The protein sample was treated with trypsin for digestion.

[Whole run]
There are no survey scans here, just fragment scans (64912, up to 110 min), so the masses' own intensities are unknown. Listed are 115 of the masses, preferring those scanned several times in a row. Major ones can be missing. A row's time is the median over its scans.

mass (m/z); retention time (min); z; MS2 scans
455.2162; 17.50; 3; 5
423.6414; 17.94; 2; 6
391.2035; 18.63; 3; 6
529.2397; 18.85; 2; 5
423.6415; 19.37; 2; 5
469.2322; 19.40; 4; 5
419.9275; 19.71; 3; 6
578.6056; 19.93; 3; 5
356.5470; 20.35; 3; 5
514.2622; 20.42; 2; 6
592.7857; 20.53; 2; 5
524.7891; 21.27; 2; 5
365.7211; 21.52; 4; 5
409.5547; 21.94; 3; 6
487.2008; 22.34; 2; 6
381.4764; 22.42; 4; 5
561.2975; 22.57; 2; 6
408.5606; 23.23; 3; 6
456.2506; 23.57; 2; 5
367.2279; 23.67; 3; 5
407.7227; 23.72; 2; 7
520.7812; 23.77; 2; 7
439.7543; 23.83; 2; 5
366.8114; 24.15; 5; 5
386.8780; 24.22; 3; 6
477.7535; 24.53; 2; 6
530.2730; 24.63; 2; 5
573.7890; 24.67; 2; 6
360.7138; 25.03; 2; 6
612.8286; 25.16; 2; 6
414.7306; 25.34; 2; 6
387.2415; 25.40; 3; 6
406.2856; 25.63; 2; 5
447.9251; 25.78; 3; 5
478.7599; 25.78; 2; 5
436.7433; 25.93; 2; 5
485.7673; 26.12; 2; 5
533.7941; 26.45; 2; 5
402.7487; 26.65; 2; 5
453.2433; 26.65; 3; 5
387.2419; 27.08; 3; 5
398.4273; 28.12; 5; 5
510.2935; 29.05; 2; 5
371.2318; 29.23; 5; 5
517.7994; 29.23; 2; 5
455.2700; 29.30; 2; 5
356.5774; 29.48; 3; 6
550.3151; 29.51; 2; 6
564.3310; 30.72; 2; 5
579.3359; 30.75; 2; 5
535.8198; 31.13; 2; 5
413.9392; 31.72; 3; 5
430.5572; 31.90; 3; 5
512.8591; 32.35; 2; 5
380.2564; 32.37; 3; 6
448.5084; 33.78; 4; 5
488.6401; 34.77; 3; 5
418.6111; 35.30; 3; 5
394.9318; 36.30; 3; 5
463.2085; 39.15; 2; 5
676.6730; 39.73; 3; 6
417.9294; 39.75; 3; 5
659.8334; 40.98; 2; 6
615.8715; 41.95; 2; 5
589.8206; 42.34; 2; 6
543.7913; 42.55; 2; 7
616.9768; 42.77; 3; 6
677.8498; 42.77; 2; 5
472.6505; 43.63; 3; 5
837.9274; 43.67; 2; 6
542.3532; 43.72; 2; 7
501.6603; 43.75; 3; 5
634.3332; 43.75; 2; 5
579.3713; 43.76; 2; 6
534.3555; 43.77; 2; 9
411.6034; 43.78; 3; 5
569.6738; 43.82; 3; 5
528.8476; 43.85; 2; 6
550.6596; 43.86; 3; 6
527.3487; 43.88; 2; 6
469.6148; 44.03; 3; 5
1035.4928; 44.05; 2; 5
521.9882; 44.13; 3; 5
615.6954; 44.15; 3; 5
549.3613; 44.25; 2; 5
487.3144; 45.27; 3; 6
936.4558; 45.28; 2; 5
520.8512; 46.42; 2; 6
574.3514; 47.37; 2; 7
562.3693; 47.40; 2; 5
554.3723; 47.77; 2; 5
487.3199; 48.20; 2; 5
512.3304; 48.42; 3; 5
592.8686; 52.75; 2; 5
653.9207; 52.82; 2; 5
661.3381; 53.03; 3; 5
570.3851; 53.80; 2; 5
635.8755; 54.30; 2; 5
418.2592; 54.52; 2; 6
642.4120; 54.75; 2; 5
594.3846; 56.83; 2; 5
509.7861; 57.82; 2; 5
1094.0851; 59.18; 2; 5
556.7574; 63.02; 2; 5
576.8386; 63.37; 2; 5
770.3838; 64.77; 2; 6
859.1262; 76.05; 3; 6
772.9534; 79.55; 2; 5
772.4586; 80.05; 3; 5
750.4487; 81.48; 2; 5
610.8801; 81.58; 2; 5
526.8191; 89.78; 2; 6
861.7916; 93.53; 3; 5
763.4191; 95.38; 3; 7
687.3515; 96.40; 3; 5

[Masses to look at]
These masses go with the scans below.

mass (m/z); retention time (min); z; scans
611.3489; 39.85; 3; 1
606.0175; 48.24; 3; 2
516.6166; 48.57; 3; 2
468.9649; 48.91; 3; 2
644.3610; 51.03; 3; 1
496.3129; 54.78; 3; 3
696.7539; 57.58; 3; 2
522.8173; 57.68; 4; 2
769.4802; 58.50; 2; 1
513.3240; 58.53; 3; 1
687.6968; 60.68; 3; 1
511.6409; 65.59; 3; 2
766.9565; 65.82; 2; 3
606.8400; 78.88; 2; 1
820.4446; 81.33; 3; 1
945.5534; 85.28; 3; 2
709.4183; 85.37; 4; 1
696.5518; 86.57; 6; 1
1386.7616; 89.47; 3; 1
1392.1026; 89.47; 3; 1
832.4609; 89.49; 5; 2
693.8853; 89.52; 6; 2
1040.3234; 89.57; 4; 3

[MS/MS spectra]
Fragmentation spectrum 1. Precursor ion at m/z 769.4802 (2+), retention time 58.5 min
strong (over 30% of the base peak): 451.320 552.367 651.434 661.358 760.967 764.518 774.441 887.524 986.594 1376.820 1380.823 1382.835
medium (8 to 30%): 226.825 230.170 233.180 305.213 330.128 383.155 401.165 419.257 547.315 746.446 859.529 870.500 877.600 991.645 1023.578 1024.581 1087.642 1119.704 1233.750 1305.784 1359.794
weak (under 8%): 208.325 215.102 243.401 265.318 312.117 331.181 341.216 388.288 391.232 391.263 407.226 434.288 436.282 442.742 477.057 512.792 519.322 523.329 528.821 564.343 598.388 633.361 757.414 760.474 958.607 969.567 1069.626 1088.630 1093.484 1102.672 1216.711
Peak labels: 451.32: y1 +K[+304.2071], 552.37: y2 +T, 651.43: y3 +V, 764.52: y4 +L, 877.60: y5 +L, 991.65: y6 +N, 1119.70: y7 +Q, 419.26: b1 +[+304.2071]-N, 547.32: b2 +Q, 661.36: b3 +N, 774.44: b4 +L, 887.52: b5 +L, 986.59: b6 +V, 1087.64: b7 +T, 434.29: y1-NH3, 1102.67: y7-NH3, 757.41: b4-NH3, 870.50: b5-NH3, 969.57: b6-NH3, 1069.63: b7-H2O, 391.26: a1, 519.32: a2, 633.36: a3, 746.45: a4, 859.53: a5, 760.47: prec-H2O^2, 760.97: prec-NH3^2, 341.22: internal NLL, 305.21: tag ion
Proposed peptide: [+304.2071]-NQNLLVTK[+304.2071] (99%)

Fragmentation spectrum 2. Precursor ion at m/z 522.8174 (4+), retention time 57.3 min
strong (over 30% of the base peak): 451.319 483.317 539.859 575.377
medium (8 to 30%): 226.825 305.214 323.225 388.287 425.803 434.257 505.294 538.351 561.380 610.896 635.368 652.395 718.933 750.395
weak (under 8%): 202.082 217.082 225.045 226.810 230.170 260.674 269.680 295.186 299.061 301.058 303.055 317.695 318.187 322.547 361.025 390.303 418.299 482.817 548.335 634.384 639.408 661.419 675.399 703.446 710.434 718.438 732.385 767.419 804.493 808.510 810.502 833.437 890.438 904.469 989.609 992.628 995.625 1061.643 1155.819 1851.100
Peak labels: 451.32: y1 +K[+304.2071], 538.35: y2 +S, 269.68: y2^2, 652.40: y3 +N, 767.42: y4 +D, 418.30: b1 +[+304.2071]-I, 425.80: b2^2 +K[+304.2071], 483.32: b3^2 +D, 539.86: b4^2 +L, 575.38: b5^2 +A, 610.90: b6^2 +A, 661.42: b7^2 +T, 718.93: b8^2 +D, 260.67: y2-H2O^2, 634.38: y3-H2O, 635.37: y3-NH3, 317.70: y3-H2O^2, 318.19: y3-NH3^2, 750.40: y4-NH3, 390.30: a1, 202.08: internal NS, 217.08: internal TD, 548.34: internal K[+304.2071]D, 305.21: tag ion
Proposed peptide: [+304.2071]-IK[+304.2071]DLAATDNSK[+304.2071] (99%)

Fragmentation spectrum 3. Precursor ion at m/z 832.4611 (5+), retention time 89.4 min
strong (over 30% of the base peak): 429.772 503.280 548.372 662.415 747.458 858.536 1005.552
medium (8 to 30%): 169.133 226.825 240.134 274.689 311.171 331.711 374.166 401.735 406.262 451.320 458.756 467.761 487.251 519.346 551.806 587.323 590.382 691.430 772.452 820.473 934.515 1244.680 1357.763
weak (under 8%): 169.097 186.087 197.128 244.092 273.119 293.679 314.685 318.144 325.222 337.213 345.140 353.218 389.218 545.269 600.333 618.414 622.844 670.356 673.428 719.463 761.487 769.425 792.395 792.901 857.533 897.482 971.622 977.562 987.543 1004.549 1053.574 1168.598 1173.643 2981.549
Peak labels: 451.32: y1 +K[+304.2071], 548.37: y2 +P, 274.69: y2^2, 662.42: y3 +N, 331.71: y3^2, 761.49: y4 +V, 858.54: y5 +P, 429.77: y5^2, 971.62: y6 +I, 406.26: b1 +[+304.2071]-T, 519.35: b2 +I, 590.38: b3 +A, 691.43: b4 +T, 820.47: b5 +E, 934.52: b6 +N, 1005.55: b7 +A, 1173.64: b9 +PA, 1244.68: b10 +A, 1357.76: b11 +I, 987.54: b7-H2O, 977.56: a7, 169.10: internal AP, 169.13: internal PV-CO, 186.09: internal NA, 197.13: internal PV, 240.13: internal APA, 244.09: internal EN, 273.12: internal SGQ, 311.17: internal PVN, 318.14: internal GPY, 345.14: internal TEN, 353.22: internal PAAI, 374.17: internal TSGQ, 545.27: internal PYVQG
Proposed peptide: [+304.2071]-TIATENAPAAIGPYVQGVDLGNMIITSGQIPVNPK[+304.2071] (90%)

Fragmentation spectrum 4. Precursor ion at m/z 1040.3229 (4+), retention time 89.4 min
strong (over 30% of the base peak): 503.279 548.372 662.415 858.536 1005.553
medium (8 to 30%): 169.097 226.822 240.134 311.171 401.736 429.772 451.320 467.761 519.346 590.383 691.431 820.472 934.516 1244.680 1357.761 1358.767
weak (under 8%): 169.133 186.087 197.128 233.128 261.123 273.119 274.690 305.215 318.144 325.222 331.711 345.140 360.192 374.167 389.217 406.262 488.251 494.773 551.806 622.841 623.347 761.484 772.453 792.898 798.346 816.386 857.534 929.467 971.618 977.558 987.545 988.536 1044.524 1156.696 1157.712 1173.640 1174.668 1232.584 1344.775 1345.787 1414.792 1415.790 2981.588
Same neutral mass as scan 3, in a different charge state and at about the same time. Recurring here: scan 3's y2, y2^2, y3, y3^2, y4, y5, y5^2 and y6.
Peak labels: 451.32: y1 +K[+304.2071], 548.37: y2 +P, 274.69: y2^2, 662.42: y3 +N, 331.71: y3^2, 761.48: y4 +V, 858.54: y5 +P, 429.77: y5^2, 971.62: y6 +I, 1156.70: y8 +GQ, 1344.78: y10 +TS, 406.26: b1 +[+304.2071]-T, 519.35: b2 +I, 590.38: b3 +A, 691.43: b4 +T, 820.47: b5 +E, 934.52: b6 +N, 1005.55: b7 +A, 1173.64: b9 +PA, 1244.68: b10 +A, 1357.76: b11 +I, 1414.79: b12 +G, 987.55: b7-H2O, 977.56: a7, 169.10: internal AP, 169.13: internal PV-CO, 186.09: internal NA, 197.13: internal PV, 233.13: internal PY-CO, 240.13: internal APA, 261.12: internal PY, 273.12: internal SGQ, 311.17: internal PVN, 318.14: internal GPY, 345.14: internal TEN, 360.19: internal PYV, 374.17: internal TSGQ, 488.25: internal PYVQ, 305.22: tag ion, 1345.79: y10 13C, 1358.77: b11 13C, 1415.79: b12 13C
Proposed peptide: [+304.2071]-TIATENAPAAIGPYVQGVDLGNMIITSGQIPVNPK[+304.2071] (99%)

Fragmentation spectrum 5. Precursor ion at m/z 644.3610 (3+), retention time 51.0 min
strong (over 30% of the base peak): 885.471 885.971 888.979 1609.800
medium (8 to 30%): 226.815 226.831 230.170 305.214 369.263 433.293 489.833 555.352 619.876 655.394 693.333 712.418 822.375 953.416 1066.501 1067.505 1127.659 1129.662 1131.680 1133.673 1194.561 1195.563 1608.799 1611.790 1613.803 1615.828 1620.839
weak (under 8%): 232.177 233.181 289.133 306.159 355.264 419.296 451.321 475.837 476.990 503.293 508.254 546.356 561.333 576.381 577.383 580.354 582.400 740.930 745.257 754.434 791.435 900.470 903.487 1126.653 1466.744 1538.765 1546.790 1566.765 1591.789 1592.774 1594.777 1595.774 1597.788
Peak labels: 306.16: y2 +MR, 508.25: y4 +TT, 693.33: y6 +AN, 822.38: y7 +E, 953.42: y8 +M, 1066.50: y9 +L, 1194.56: y10 +Q, 369.26: b1^2 +[+304.2071]-K[+304.2071], 433.29: b2^2 +Q, 489.83: b3^2 +L, 555.35: b4^2 +M, 619.88: b5^2 +E, 655.39: b6^2 +A, 712.42: b7^2 +N, 289.13: y2-NH3, 754.43: b8-NH3^2, 305.21: tag ion, 1067.51: y9 13C
Proposed peptide: [+304.2071]-K[+304.2071]QLMEANTTMR (99%)

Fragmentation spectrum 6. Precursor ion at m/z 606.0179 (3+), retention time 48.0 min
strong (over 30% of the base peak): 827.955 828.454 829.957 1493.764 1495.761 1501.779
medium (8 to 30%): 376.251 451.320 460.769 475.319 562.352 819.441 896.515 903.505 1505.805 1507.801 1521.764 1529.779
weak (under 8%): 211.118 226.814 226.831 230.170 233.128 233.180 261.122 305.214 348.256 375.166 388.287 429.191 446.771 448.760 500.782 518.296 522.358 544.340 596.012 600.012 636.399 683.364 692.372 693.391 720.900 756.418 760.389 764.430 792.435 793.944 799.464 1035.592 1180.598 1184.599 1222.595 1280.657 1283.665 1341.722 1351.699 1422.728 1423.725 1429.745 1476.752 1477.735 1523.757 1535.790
Peak labels: 451.32: y1 +K[+304.2071], 522.36: y2 +A, 636.40: y3 +N, 799.46: y4 +Y, 896.52: y5 +P, 448.76: y5^2, 1341.72: y9, 720.90: y10^2 +V, 376.25: b1 +[+304.2071]-A, 475.32: b2 +V, 562.35: b3 +S, 693.39: b4 +M, 764.43: b5 +A, 460.77: b6^2 +R, 683.36: b10^2, 1035.59: y6-NH3, 518.30: y6-NH3^2, 544.34: b3-H2O, 903.51: b6-NH3, 500.78: b7-NH3^2, 348.26: a1, 600.01: prec-H2O^3, 305.21: tag ion
Proposed peptide: [+304.2071]-AVSMARPYNAK[+304.2071] (99%)

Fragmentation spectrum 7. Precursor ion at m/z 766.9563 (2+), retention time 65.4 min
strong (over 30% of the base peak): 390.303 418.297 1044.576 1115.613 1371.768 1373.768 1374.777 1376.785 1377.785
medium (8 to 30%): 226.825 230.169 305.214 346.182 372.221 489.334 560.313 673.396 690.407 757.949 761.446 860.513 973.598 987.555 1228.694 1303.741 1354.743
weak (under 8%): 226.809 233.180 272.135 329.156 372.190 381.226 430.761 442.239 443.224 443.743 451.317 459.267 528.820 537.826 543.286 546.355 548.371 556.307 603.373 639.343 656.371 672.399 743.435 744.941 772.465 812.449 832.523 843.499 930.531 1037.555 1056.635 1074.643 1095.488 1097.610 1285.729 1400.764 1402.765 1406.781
Peak labels: 346.18: y4, 459.27: y5 +L, 560.31: y6 +T, 673.40: y7 +I, 772.47: y8 +V, 843.50: y9 +A, 930.53: y10 +S, 987.56: y11 +G, 1044.58: y12 +G, 1115.61: y13 +A, 418.30: b1 +[+304.2071]-I, 489.33: b2 +A, 546.36: b3 +G, 603.37: b4 +G, 690.41: b5 +S, 761.45: b6 +A, 860.51: b7 +V, 973.60: b8 +I, 1074.64: b9 +T, 272.14: y3-NH3, 329.16: y4-NH3, 442.24: y5-NH3, 543.29: y6-NH3, 656.37: y7-NH3, 1097.61: y13-H2O, 672.40: b5-H2O, 743.44: b6-H2O, 1056.64: b9-H2O, 390.30: a1, 832.52: a7, 757.95: prec-H2O^2, 305.21: tag ion
Proposed peptide: [+304.2071]-IAGGSAVITLGGGR (99%)

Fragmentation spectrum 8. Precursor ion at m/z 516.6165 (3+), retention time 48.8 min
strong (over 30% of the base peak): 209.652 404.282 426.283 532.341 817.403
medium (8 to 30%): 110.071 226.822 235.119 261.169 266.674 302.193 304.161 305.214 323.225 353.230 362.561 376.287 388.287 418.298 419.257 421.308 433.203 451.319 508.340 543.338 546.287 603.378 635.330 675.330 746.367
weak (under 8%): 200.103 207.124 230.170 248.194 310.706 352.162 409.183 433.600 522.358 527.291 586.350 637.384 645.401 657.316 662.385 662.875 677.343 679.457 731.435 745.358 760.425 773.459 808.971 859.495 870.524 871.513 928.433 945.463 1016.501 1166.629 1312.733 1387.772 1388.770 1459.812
Peak labels: 304.16: y2 +ER, 433.20: y3 +E, 546.29: y4 +L, 675.33: y5 +E, 746.37: y6 +A, 817.40: y7 +A, 945.46: y8 +Q, 1016.50: y9 +A, 404.28: b1 +[+304.2071]-V, 532.34: b2 +Q, 603.38: b3 +A, 731.44: b4 +Q, 657.32: y5-H2O, 928.43: y8-NH3, 586.35: b3-NH3, 376.29: a1, 305.21: tag ion
Proposed peptide: [+304.2071]-VQAQAAELEER (99%)

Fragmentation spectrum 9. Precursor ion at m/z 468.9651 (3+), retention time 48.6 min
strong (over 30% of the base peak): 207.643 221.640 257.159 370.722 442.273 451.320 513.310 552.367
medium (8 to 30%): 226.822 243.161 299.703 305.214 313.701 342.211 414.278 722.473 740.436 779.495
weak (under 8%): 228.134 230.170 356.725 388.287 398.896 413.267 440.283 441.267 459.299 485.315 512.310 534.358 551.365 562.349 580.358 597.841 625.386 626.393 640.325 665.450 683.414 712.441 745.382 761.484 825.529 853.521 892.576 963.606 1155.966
Peak labels: 451.32: y1 +K[+304.2071], 552.37: y2 +T, 665.45: y3 +L, 722.47: y4 +G, 779.50: y5 +G, 892.58: y6 +L, 442.27: b1 +[+304.2071]-H, 221.64: b1^2, 513.31: b2 +A, 257.16: b2^2, 626.39: b3 +L, 313.70: b3^2, 683.41: b4 +G, 342.21: b4^2, 740.44: b5 +G, 370.72: b5^2, 853.52: b6 +L, 534.36: y2-H2O, 761.48: y5-H2O, 414.28: a1, 485.32: a2, 712.44: a5, 825.53: a6, 228.13: internal LGG, 305.21: tag ion
Proposed peptide: [+304.2071]-HALGGLTK[+304.2071] (99%)

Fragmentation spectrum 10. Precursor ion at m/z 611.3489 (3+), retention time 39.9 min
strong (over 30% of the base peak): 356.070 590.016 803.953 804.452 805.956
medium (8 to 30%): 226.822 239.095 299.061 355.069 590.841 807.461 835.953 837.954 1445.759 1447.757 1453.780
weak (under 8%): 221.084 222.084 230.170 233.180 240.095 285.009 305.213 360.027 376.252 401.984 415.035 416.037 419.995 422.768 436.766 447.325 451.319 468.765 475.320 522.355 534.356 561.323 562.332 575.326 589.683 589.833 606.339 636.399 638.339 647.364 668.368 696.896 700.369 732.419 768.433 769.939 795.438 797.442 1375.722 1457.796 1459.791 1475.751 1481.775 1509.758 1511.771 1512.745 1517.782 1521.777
Relative to scan 6, the neutral mass is about 15.99 Da heavier. The peaks in common include scan 6's b1, b2, y1, y2 and y3. Moved by the same mass, divided by the ion's charge: scan 6's b6^2 to 468.77.
Peak labels: 451.32: y1 +K[+304.2071], 522.36: y2 +A, 636.40: y3 +N, 562.33: y7^2, 376.25: b1 +[+304.2071]-A, 475.32: b2 +V, 468.77: b6^2, 447.33: a2, 534.36: a3, 590.02: prec-CH4SO^3, 305.21: tag ion
Proposed peptide: [+304.2071]-AVSM[+15.9949]ARPYNAK[+304.2071] (90%)

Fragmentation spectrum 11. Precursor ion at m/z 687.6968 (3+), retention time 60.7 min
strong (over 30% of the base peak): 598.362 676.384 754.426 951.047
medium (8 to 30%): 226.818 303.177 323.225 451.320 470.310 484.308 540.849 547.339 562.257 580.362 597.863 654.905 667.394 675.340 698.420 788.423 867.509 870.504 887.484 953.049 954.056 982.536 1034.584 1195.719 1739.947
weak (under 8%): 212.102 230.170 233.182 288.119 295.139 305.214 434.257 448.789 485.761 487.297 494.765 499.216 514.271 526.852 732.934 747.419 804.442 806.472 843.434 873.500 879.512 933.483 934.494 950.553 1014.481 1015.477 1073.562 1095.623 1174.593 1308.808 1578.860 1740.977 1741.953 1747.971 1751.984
Peak labels: 303.18: y2 +QR, 562.26: y5 +GSD, 675.34: y6 +I, 788.42: y7 +I, 1073.56: y10 +GEV, 434.26: b1 +[+304.2071]-E, 547.34: b2 +I, 676.38: b3 +E, 887.48: b5 +PN, 1174.59: b8 +TGE, 288.12: internal TGE, 499.22: internal PNTGE, 305.21: tag ion
Proposed peptide: [+304.2071]-EIEPNTGEVIIGSDQR (99%)
Looks chimeric with: [+304.2071]-AEIEGEIGDSHMGLAAR (3+), giving 487.30: y5, 747.42: b4, 804.44: b5, 933.48: b6, 1014.48: y10

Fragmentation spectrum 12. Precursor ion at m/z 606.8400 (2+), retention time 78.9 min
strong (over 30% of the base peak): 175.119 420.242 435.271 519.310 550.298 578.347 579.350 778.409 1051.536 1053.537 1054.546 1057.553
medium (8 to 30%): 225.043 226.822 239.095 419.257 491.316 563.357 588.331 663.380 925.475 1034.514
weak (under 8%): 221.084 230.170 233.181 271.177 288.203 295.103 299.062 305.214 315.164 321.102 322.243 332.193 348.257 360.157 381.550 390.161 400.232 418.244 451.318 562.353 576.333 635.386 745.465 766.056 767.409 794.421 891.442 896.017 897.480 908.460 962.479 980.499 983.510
Peak labels: 175.12: y1 +R, 288.20: y2 +L, 435.27: y3 +F, 332.19: y5^2 +ID, 794.42: y6 +M, 419.26: b1 +[+304.2071]-N, 550.30: b2 +M, 663.38: b3 +I, 778.41: b4 +D, 925.48: b5 +F, 271.18: y2-NH3, 418.24: y3-NH3, 635.39: a3, 897.48: a5, 360.16: internal MID, 305.21: tag ion
Proposed peptide: [+304.2071]-NMIDFLR (99%)

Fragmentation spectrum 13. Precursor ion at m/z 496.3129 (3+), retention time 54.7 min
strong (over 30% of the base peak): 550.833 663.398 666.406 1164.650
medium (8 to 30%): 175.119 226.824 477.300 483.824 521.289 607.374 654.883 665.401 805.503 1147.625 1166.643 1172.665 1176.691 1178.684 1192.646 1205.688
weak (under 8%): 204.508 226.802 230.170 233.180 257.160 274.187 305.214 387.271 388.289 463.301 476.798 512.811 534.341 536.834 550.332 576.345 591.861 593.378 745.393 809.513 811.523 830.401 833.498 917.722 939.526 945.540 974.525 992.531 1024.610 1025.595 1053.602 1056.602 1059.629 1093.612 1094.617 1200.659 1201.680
Peak labels: 175.12: y1 +R, 274.19: y2 +V, 387.27: y3 +I, 534.34: y4 +F, 483.82: y5^2 +K[+304.2071], 521.29: b2 +[+304.2071]-TD, 477.30: b3^2 +K[+304.2071], 550.83: b4^2 +F, 607.37: b5^2 +I, 257.16: y2-NH3, 305.21: tag ion
Proposed peptide: [+304.2071]-TDK[+304.2071]FIVR (98%)

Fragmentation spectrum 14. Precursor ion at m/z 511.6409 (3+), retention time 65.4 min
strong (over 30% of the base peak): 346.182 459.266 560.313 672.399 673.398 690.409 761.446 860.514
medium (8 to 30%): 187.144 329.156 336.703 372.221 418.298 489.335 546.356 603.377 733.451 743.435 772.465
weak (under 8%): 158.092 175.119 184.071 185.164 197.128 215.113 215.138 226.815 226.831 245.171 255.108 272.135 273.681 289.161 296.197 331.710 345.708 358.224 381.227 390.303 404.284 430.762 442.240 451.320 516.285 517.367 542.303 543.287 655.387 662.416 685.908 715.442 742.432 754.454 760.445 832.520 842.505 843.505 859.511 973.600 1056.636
Same neutral mass as scan 7, in a different charge state and at about the same time. The peaks in common include scan 7's b7, b8, y4, y5, y6, y7, y8 and y9.
Peak labels: 175.12: y1 +R, 289.16: y3 +GG, 346.18: y4 +G, 459.27: y5 +L, 560.31: y6 +T, 673.40: y7 +I, 772.47: y8 +V, 843.51: y9 +A, 418.30: b1 +[+304.2071]-I, 489.34: b2 +A, 546.36: b3 +G, 603.38: b4 +G, 690.41: b5 +S, 761.45: b6 +A, 860.51: b7 +V, 973.60: b8 +I, 158.09: y1-NH3, 215.11: y2-NH3, 272.14: y3-NH3, 329.16: y4-NH3, 442.24: y5-NH3, 542.30: y6-H2O, 543.29: y6-NH3, 655.39: y7-H2O, 754.45: y8-H2O, 672.40: b5-H2O, 743.44: b6-H2O, 842.51: b7-H2O, 1056.64: b9-H2O, 390.30: a1, 662.42: a5, 733.45: a6, 832.52: a7, 187.14: internal IT-CO, 197.13: internal IT-H2O, 215.14: internal IT
Proposed peptide: [+304.2071]-IAGGSAVITLGGGR (99%)

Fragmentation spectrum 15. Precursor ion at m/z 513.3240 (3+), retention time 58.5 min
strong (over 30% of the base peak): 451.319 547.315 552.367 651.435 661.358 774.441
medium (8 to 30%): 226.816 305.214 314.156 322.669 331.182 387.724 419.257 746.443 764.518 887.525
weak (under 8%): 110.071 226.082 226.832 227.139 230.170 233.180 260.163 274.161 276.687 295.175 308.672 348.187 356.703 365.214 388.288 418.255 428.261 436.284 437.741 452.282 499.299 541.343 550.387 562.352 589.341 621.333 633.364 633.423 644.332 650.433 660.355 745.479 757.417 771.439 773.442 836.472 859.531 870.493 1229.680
Same neutral mass as scan 1, at another charge and at about the same time. The peaks in common include scan 1's b2, b3, b4, b5, y1, y2, y3 and y4.
Peak labels: 451.32: y1 +K[+304.2071], 552.37: y2 +T, 276.69: y2^2, 651.44: y3 +V, 764.52: y4 +L, 419.26: b1 +[+304.2071]-N, 547.32: b2 +Q, 661.36: b3 +N, 774.44: b4 +L, 887.53: b5 +L, 633.42: y3-H2O, 644.33: b3-NH3, 757.42: b4-NH3, 870.49: b5-NH3, 633.36: a3, 746.44: a4, 859.53: a5, 305.21: tag ion
Proposed peptide: [+304.2071]-NQNLLVTK[+304.2071] (99%)

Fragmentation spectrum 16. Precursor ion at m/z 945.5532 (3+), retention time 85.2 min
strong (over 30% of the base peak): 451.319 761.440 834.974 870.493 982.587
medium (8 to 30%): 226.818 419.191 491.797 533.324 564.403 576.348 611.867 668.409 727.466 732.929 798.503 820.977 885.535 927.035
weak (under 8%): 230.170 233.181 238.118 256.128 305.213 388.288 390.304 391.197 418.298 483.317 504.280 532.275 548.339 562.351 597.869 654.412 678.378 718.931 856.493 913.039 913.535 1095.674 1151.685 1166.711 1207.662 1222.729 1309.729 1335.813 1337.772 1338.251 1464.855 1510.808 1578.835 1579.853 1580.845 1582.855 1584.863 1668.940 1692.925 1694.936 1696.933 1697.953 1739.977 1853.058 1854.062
Peak labels: 451.32: y1 +K[+304.2071], 564.40: y2 +I, 727.47: y3 +Y, 798.50: y4 +A, 885.54: y5 +S, 982.59: y6 +P, 491.80: y6^2, 1095.67: y7 +I, 548.34: y7^2, 1166.71: y8 +A, 418.30: b1 +[+304.2071]-L, 533.32: b2 +D, 483.32: b3^2 +K[+304.2071], 1151.69: b5 +GE, 576.35: b5^2, 1222.73: b6 +A, 611.87: b6^2, 1335.81: b7 +L, 668.41: b7^2, 1464.86: b8 +E, 732.93: b8^2, 761.44: b9^2 +G, 1668.94: b10 +F, 834.97: b10^2, 1739.98: b11 +A, 870.49: b11^2, 1853.06: b12 +I, 927.04: b12^2, 390.30: a1, 238.12: internal PSA-H2O, 256.13: internal PSA, 419.19: internal PSAY, 532.28: internal PSAYI, 305.21: tag ion, 1854.06: b12 13C
Proposed peptide: [+304.2071]-LDK[+304.2071]GEALEGFAIPSAYIK[+304.2071] (99%)

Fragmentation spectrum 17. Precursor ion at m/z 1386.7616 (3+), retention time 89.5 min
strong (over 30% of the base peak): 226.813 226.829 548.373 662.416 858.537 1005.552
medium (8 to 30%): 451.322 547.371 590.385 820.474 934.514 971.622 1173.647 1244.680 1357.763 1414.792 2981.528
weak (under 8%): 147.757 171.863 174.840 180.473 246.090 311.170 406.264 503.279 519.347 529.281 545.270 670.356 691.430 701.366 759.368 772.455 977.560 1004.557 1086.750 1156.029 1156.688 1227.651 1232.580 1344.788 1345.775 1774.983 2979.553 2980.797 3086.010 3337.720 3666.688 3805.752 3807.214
Same neutral mass as scan 4, in a different charge state and at about the same time. Recurring here: that scan's b12, y1, y2, y3, y5, y6, y8 and y10.
Peak labels: 451.32: y1 +K[+304.2071], 548.37: y2 +P, 662.42: y3 +N, 858.54: y5 +PV, 971.62: y6 +I, 1156.69: y8 +GQ, 1344.79: y10 +TS, 406.26: b1 +[+304.2071]-T, 519.35: b2 +I, 590.39: b3 +A, 691.43: b4 +T, 820.47: b5 +E, 934.51: b6 +N, 1005.55: b7 +A, 1173.65: b9 +PA, 1244.68: b10 +A, 1357.76: b11 +I, 1414.79: b12 +G, 1227.65: b10-NH3, 977.56: a7, 246.09: internal NM, 311.17: internal PVN, 545.27: internal PYVQG
Proposed peptide: [+304.2071]-TIATENAPAAIGPYVQGVDLGNMIITSGQIPVNPK[+304.2071] (99%)

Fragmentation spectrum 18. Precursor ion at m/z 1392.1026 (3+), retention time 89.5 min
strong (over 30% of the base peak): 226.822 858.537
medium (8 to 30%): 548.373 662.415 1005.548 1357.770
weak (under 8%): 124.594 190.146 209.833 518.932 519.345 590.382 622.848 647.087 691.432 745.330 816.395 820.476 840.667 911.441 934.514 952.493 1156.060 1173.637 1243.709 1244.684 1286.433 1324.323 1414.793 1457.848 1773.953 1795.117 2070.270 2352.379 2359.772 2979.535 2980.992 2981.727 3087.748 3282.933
Relative to scan 3, the neutral mass is about 16.02 Da heavier. Recurring here: scan 3's b6, b7, b9, b10, b11, y2, y3 and y5.
Peak labels: 548.37: y2 +PK[+304.2071], 662.42: y3 +N, 858.54: y5 +PV, 1243.71: y9, 1457.85: y11 +IT, 519.35: b2 +[+304.2071]-TI, 590.38: b3 +A, 691.43: b4 +T, 820.48: b5 +E, 934.51: b6 +N, 1005.55: b7 +A, 1173.64: b9 +PA, 1244.68: b10 +A, 1357.77: b11 +I, 1414.79: b12 +G, 1773.95: b15 +PYV
Proposed peptide: [+304.2071]-TIATENAPAAIGPYVQGVDLGNM[+15.9949]IITSGQIPVNPK[+304.2071] (90%)

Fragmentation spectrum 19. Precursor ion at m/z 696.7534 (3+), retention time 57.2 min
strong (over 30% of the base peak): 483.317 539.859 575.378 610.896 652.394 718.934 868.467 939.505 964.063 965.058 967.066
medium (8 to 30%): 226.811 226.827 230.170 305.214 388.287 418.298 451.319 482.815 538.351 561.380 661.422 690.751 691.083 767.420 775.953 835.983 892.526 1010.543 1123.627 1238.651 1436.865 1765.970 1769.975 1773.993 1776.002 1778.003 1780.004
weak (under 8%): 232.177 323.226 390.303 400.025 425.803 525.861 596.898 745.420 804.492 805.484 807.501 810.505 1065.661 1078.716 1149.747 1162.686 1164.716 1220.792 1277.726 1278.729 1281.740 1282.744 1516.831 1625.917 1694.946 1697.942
The same neutral mass as scan 2, at another charge and at about the same time. The peaks in common include that scan's b5^2, b6^2, b7^2, b8^2, y1, y2, y3 and y4.
Peak labels: 451.32: y1 +K[+304.2071], 538.35: y2 +S, 652.39: y3 +N, 767.42: y4 +D, 868.47: y5 +T, 939.51: y6 +A, 1010.54: y7 +A, 1123.63: y8 +L, 1238.65: y9 +D, 835.98: y10^2 +K[+304.2071], 418.30: b1 +[+304.2071]-I, 425.80: b2^2 +K[+304.2071], 483.32: b3^2 +D, 1078.72: b4 +L, 539.86: b4^2, 1149.75: b5 +A, 575.38: b5^2, 1220.79: b6 +A, 610.90: b6^2, 661.42: b7^2 +T, 1436.87: b8 +D, 718.93: b8^2, 775.95: b9^2 +N, 390.30: a1, 690.75: prec-H2O^3, 691.08: prec-NH3^3, 305.21: tag ion
Proposed peptide: [+304.2071]-IK[+304.2071]DLAATDNSK[+304.2071] (99%)

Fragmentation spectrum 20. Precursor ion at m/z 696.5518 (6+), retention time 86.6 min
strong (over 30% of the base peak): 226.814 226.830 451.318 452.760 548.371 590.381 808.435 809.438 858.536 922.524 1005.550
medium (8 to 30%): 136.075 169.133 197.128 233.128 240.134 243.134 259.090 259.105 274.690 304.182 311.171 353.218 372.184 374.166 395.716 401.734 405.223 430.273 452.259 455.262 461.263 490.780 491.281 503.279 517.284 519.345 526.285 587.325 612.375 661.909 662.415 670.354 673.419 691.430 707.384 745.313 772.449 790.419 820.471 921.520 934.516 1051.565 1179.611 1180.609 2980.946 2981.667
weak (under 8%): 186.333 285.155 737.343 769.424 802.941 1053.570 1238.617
Same neutral mass as scan 18, in a different charge state, but 3 min earlier. Shared peaks include scan 18's b3, b4, b5, b6, b7, y2, y3 and y5.
Peak labels: 451.32: y1 +K[+304.2071], 548.37: y2 +P, 274.69: y2^2, 662.42: y3 +N, 858.54: y5 +PV, 519.35: b2 +[+304.2071]-TI, 590.38: b3 +A, 691.43: b4 +T, 820.47: b5 +E, 934.52: b6 +N, 1005.55: b7 +A, 673.42: b4-H2O, 240.13: internal APA, 285.16: internal VQG, 311.17: internal PVN, 353.22: internal PAAI, 374.17: internal TSGQ, 136.08: immonium Y
Proposed peptide: [+304.2071]-TIATENAPAAIGPYVQGVDLGNM[+15.9949]IITSGQIPVNPK[+304.2071] (90%)

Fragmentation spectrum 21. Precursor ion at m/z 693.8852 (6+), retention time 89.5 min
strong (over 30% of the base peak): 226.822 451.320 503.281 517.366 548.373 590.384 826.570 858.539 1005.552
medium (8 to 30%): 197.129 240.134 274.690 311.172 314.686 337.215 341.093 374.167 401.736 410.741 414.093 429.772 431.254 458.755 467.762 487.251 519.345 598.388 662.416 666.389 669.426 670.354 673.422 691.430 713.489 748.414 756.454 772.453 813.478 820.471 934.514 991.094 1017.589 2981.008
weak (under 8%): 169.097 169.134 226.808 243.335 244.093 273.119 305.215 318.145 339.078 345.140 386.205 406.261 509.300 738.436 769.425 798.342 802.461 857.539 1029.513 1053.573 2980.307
The same neutral mass as scan 3, at another charge and at about the same time. Recurring here: that scan's b6, b7, y1, y2, y2^2, y3, y5 and y5^2.
Peak labels: 451.32: y1 +K[+304.2071], 548.37: y2 +P, 274.69: y2^2, 662.42: y3 +N, 858.54: y5 +PV, 429.77: y5^2, 406.26: b1 +[+304.2071]-T, 519.35: b2 +I, 590.38: b3 +A, 691.43: b4 +T, 820.47: b5 +E, 934.51: b6 +N, 1005.55: b7 +A, 673.42: b4-H2O, 802.46: b5-H2O, 169.10: internal AP, 169.13: internal PV-CO, 197.13: internal PV, 240.13: internal APA, 244.09: internal EN, 273.12: internal SGQ, 311.17: internal PVN, 318.15: internal GPY, 345.14: internal TEN, 374.17: internal TSGQ, 386.21: internal SGQI, 305.22: tag ion
Proposed peptide: [+304.2071]-TIATENAPAAIGPYVQGVDLGNMIITSGQIPVNPK[+304.2071] (90%)

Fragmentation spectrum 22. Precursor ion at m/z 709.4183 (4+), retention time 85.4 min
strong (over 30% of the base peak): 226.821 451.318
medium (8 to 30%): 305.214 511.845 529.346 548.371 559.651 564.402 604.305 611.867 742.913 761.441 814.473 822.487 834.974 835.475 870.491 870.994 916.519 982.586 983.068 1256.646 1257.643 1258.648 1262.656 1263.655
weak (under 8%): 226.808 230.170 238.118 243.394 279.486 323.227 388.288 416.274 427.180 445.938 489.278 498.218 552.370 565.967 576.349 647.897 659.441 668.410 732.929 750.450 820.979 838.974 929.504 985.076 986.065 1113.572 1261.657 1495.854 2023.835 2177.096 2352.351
The same neutral mass as scan 16, at another charge and at about the same time. Recurring here: scan 16's b7^2, b8^2, b9^2, b10^2, b11^2, y1, y2 and y6.
Peak labels: 451.32: y1 +K[+304.2071], 564.40: y2 +I, 982.59: y6, 576.35: b5^2, 611.87: b6^2 +A, 668.41: b7^2 +L, 732.93: b8^2 +E, 761.44: b9^2 +G, 834.97: b10^2 +F, 870.49: b11^2 +A, 305.21: tag ion, 835.48: b10^2 13C, 870.99: b11^2 13C
Proposed peptide: [+304.2071]-LDK[+304.2071]GEALEGFAIPSAYIK[+304.2071] (99%)

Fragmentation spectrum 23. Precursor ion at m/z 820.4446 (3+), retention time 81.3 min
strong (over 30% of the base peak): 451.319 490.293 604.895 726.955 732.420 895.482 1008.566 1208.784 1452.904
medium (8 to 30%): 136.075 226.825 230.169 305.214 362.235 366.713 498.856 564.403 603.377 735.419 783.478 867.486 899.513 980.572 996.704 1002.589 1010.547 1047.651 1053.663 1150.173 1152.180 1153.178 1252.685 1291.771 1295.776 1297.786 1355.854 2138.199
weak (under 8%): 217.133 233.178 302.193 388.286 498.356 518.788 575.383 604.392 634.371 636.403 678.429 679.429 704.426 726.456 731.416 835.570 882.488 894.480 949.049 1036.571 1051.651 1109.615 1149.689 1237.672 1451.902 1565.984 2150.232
Peak labels: 451.32: y1 +K[+304.2071], 564.40: y2 +L, 679.43: y3 +D, 899.51: y5 +GY, 1036.57: y6 +H, 518.79: y6^2, 634.37: b3 +[+304.2071]-LTD, 735.42: b4 +T, 882.49: b5 +F, 1010.55: b6 +Q, 1109.62: b7 +V, 1237.67: b8 +Q, 136.08: immonium Y, 305.21: tag ion
Proposed peptide: [+304.2071]-LTDTFQVQWHGYDLK[+304.2071] (90%)
Looks chimeric with: [+304.2071]-GQIEYIPFPDK[+304.2071]LK[+304.2071] (3+), giving 490.29: b2, 603.38: b3, 732.42: b4, 895.48: b5, 996.70: y3, 1008.57: b6, 1208.78: y5, 1252.69: b8, 1355.85: y6, 1452.90: y7, 1565.98: y8

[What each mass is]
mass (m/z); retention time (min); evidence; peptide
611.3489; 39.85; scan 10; [+304.2071]-AVSM[+15.9949]ARPYNAK[+304.2071]
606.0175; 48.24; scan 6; [+304.2071]-AVSMARPYNAK[+304.2071]
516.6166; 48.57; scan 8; [+304.2071]-VQAQAAELEER
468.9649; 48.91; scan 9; [+304.2071]-HALGGLTK[+304.2071]
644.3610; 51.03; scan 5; [+304.2071]-K[+304.2071]QLMEANTTMR
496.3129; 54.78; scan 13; [+304.2071]-TDK[+304.2071]FIVR
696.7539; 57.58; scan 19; [+304.2071]-IK[+304.2071]DLAATDNSK[+304.2071]
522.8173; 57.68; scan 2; [+304.2071]-IK[+304.2071]DLAATDNSK[+304.2071]
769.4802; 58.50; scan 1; [+304.2071]-NQNLLVTK[+304.2071]
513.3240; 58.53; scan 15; [+304.2071]-NQNLLVTK[+304.2071]
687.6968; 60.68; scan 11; [+304.2071]-EIEPNTGEVIIGSDQR
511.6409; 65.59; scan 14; [+304.2071]-IAGGSAVITLGGGR
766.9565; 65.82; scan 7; [+304.2071]-IAGGSAVITLGGGR
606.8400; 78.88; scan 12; [+304.2071]-NMIDFLR
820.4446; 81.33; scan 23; [+304.2071]-LTDTFQVQWHGYDLK[+304.2071]
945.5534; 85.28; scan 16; [+304.2071]-LDK[+304.2071]GEALEGFAIPSAYIK[+304.2071]
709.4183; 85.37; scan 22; [+304.2071]-LDK[+304.2071]GEALEGFAIPSAYIK[+304.2071]
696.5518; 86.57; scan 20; [+304.2071]-TIATENAPAAIGPYVQGVDLGNM[+15.9949]IITSGQIPVNPK[+304.2071]
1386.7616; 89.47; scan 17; [+304.2071]-TIATENAPAAIGPYVQGVDLGNMIITSGQIPVNPK[+304.2071]
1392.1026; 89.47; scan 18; [+304.2071]-TIATENAPAAIGPYVQGVDLGNM[+15.9949]IITSGQIPVNPK[+304.2071]
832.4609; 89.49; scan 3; [+304.2071]-TIATENAPAAIGPYVQGVDLGNMIITSGQIPVNPK[+304.2071]
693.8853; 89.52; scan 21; [+304.2071]-TIATENAPAAIGPYVQGVDLGNMIITSGQIPVNPK[+304.2071]
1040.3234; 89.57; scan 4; [+304.2071]-TIATENAPAAIGPYVQGVDLGNMIITSGQIPVNPK[+304.2071]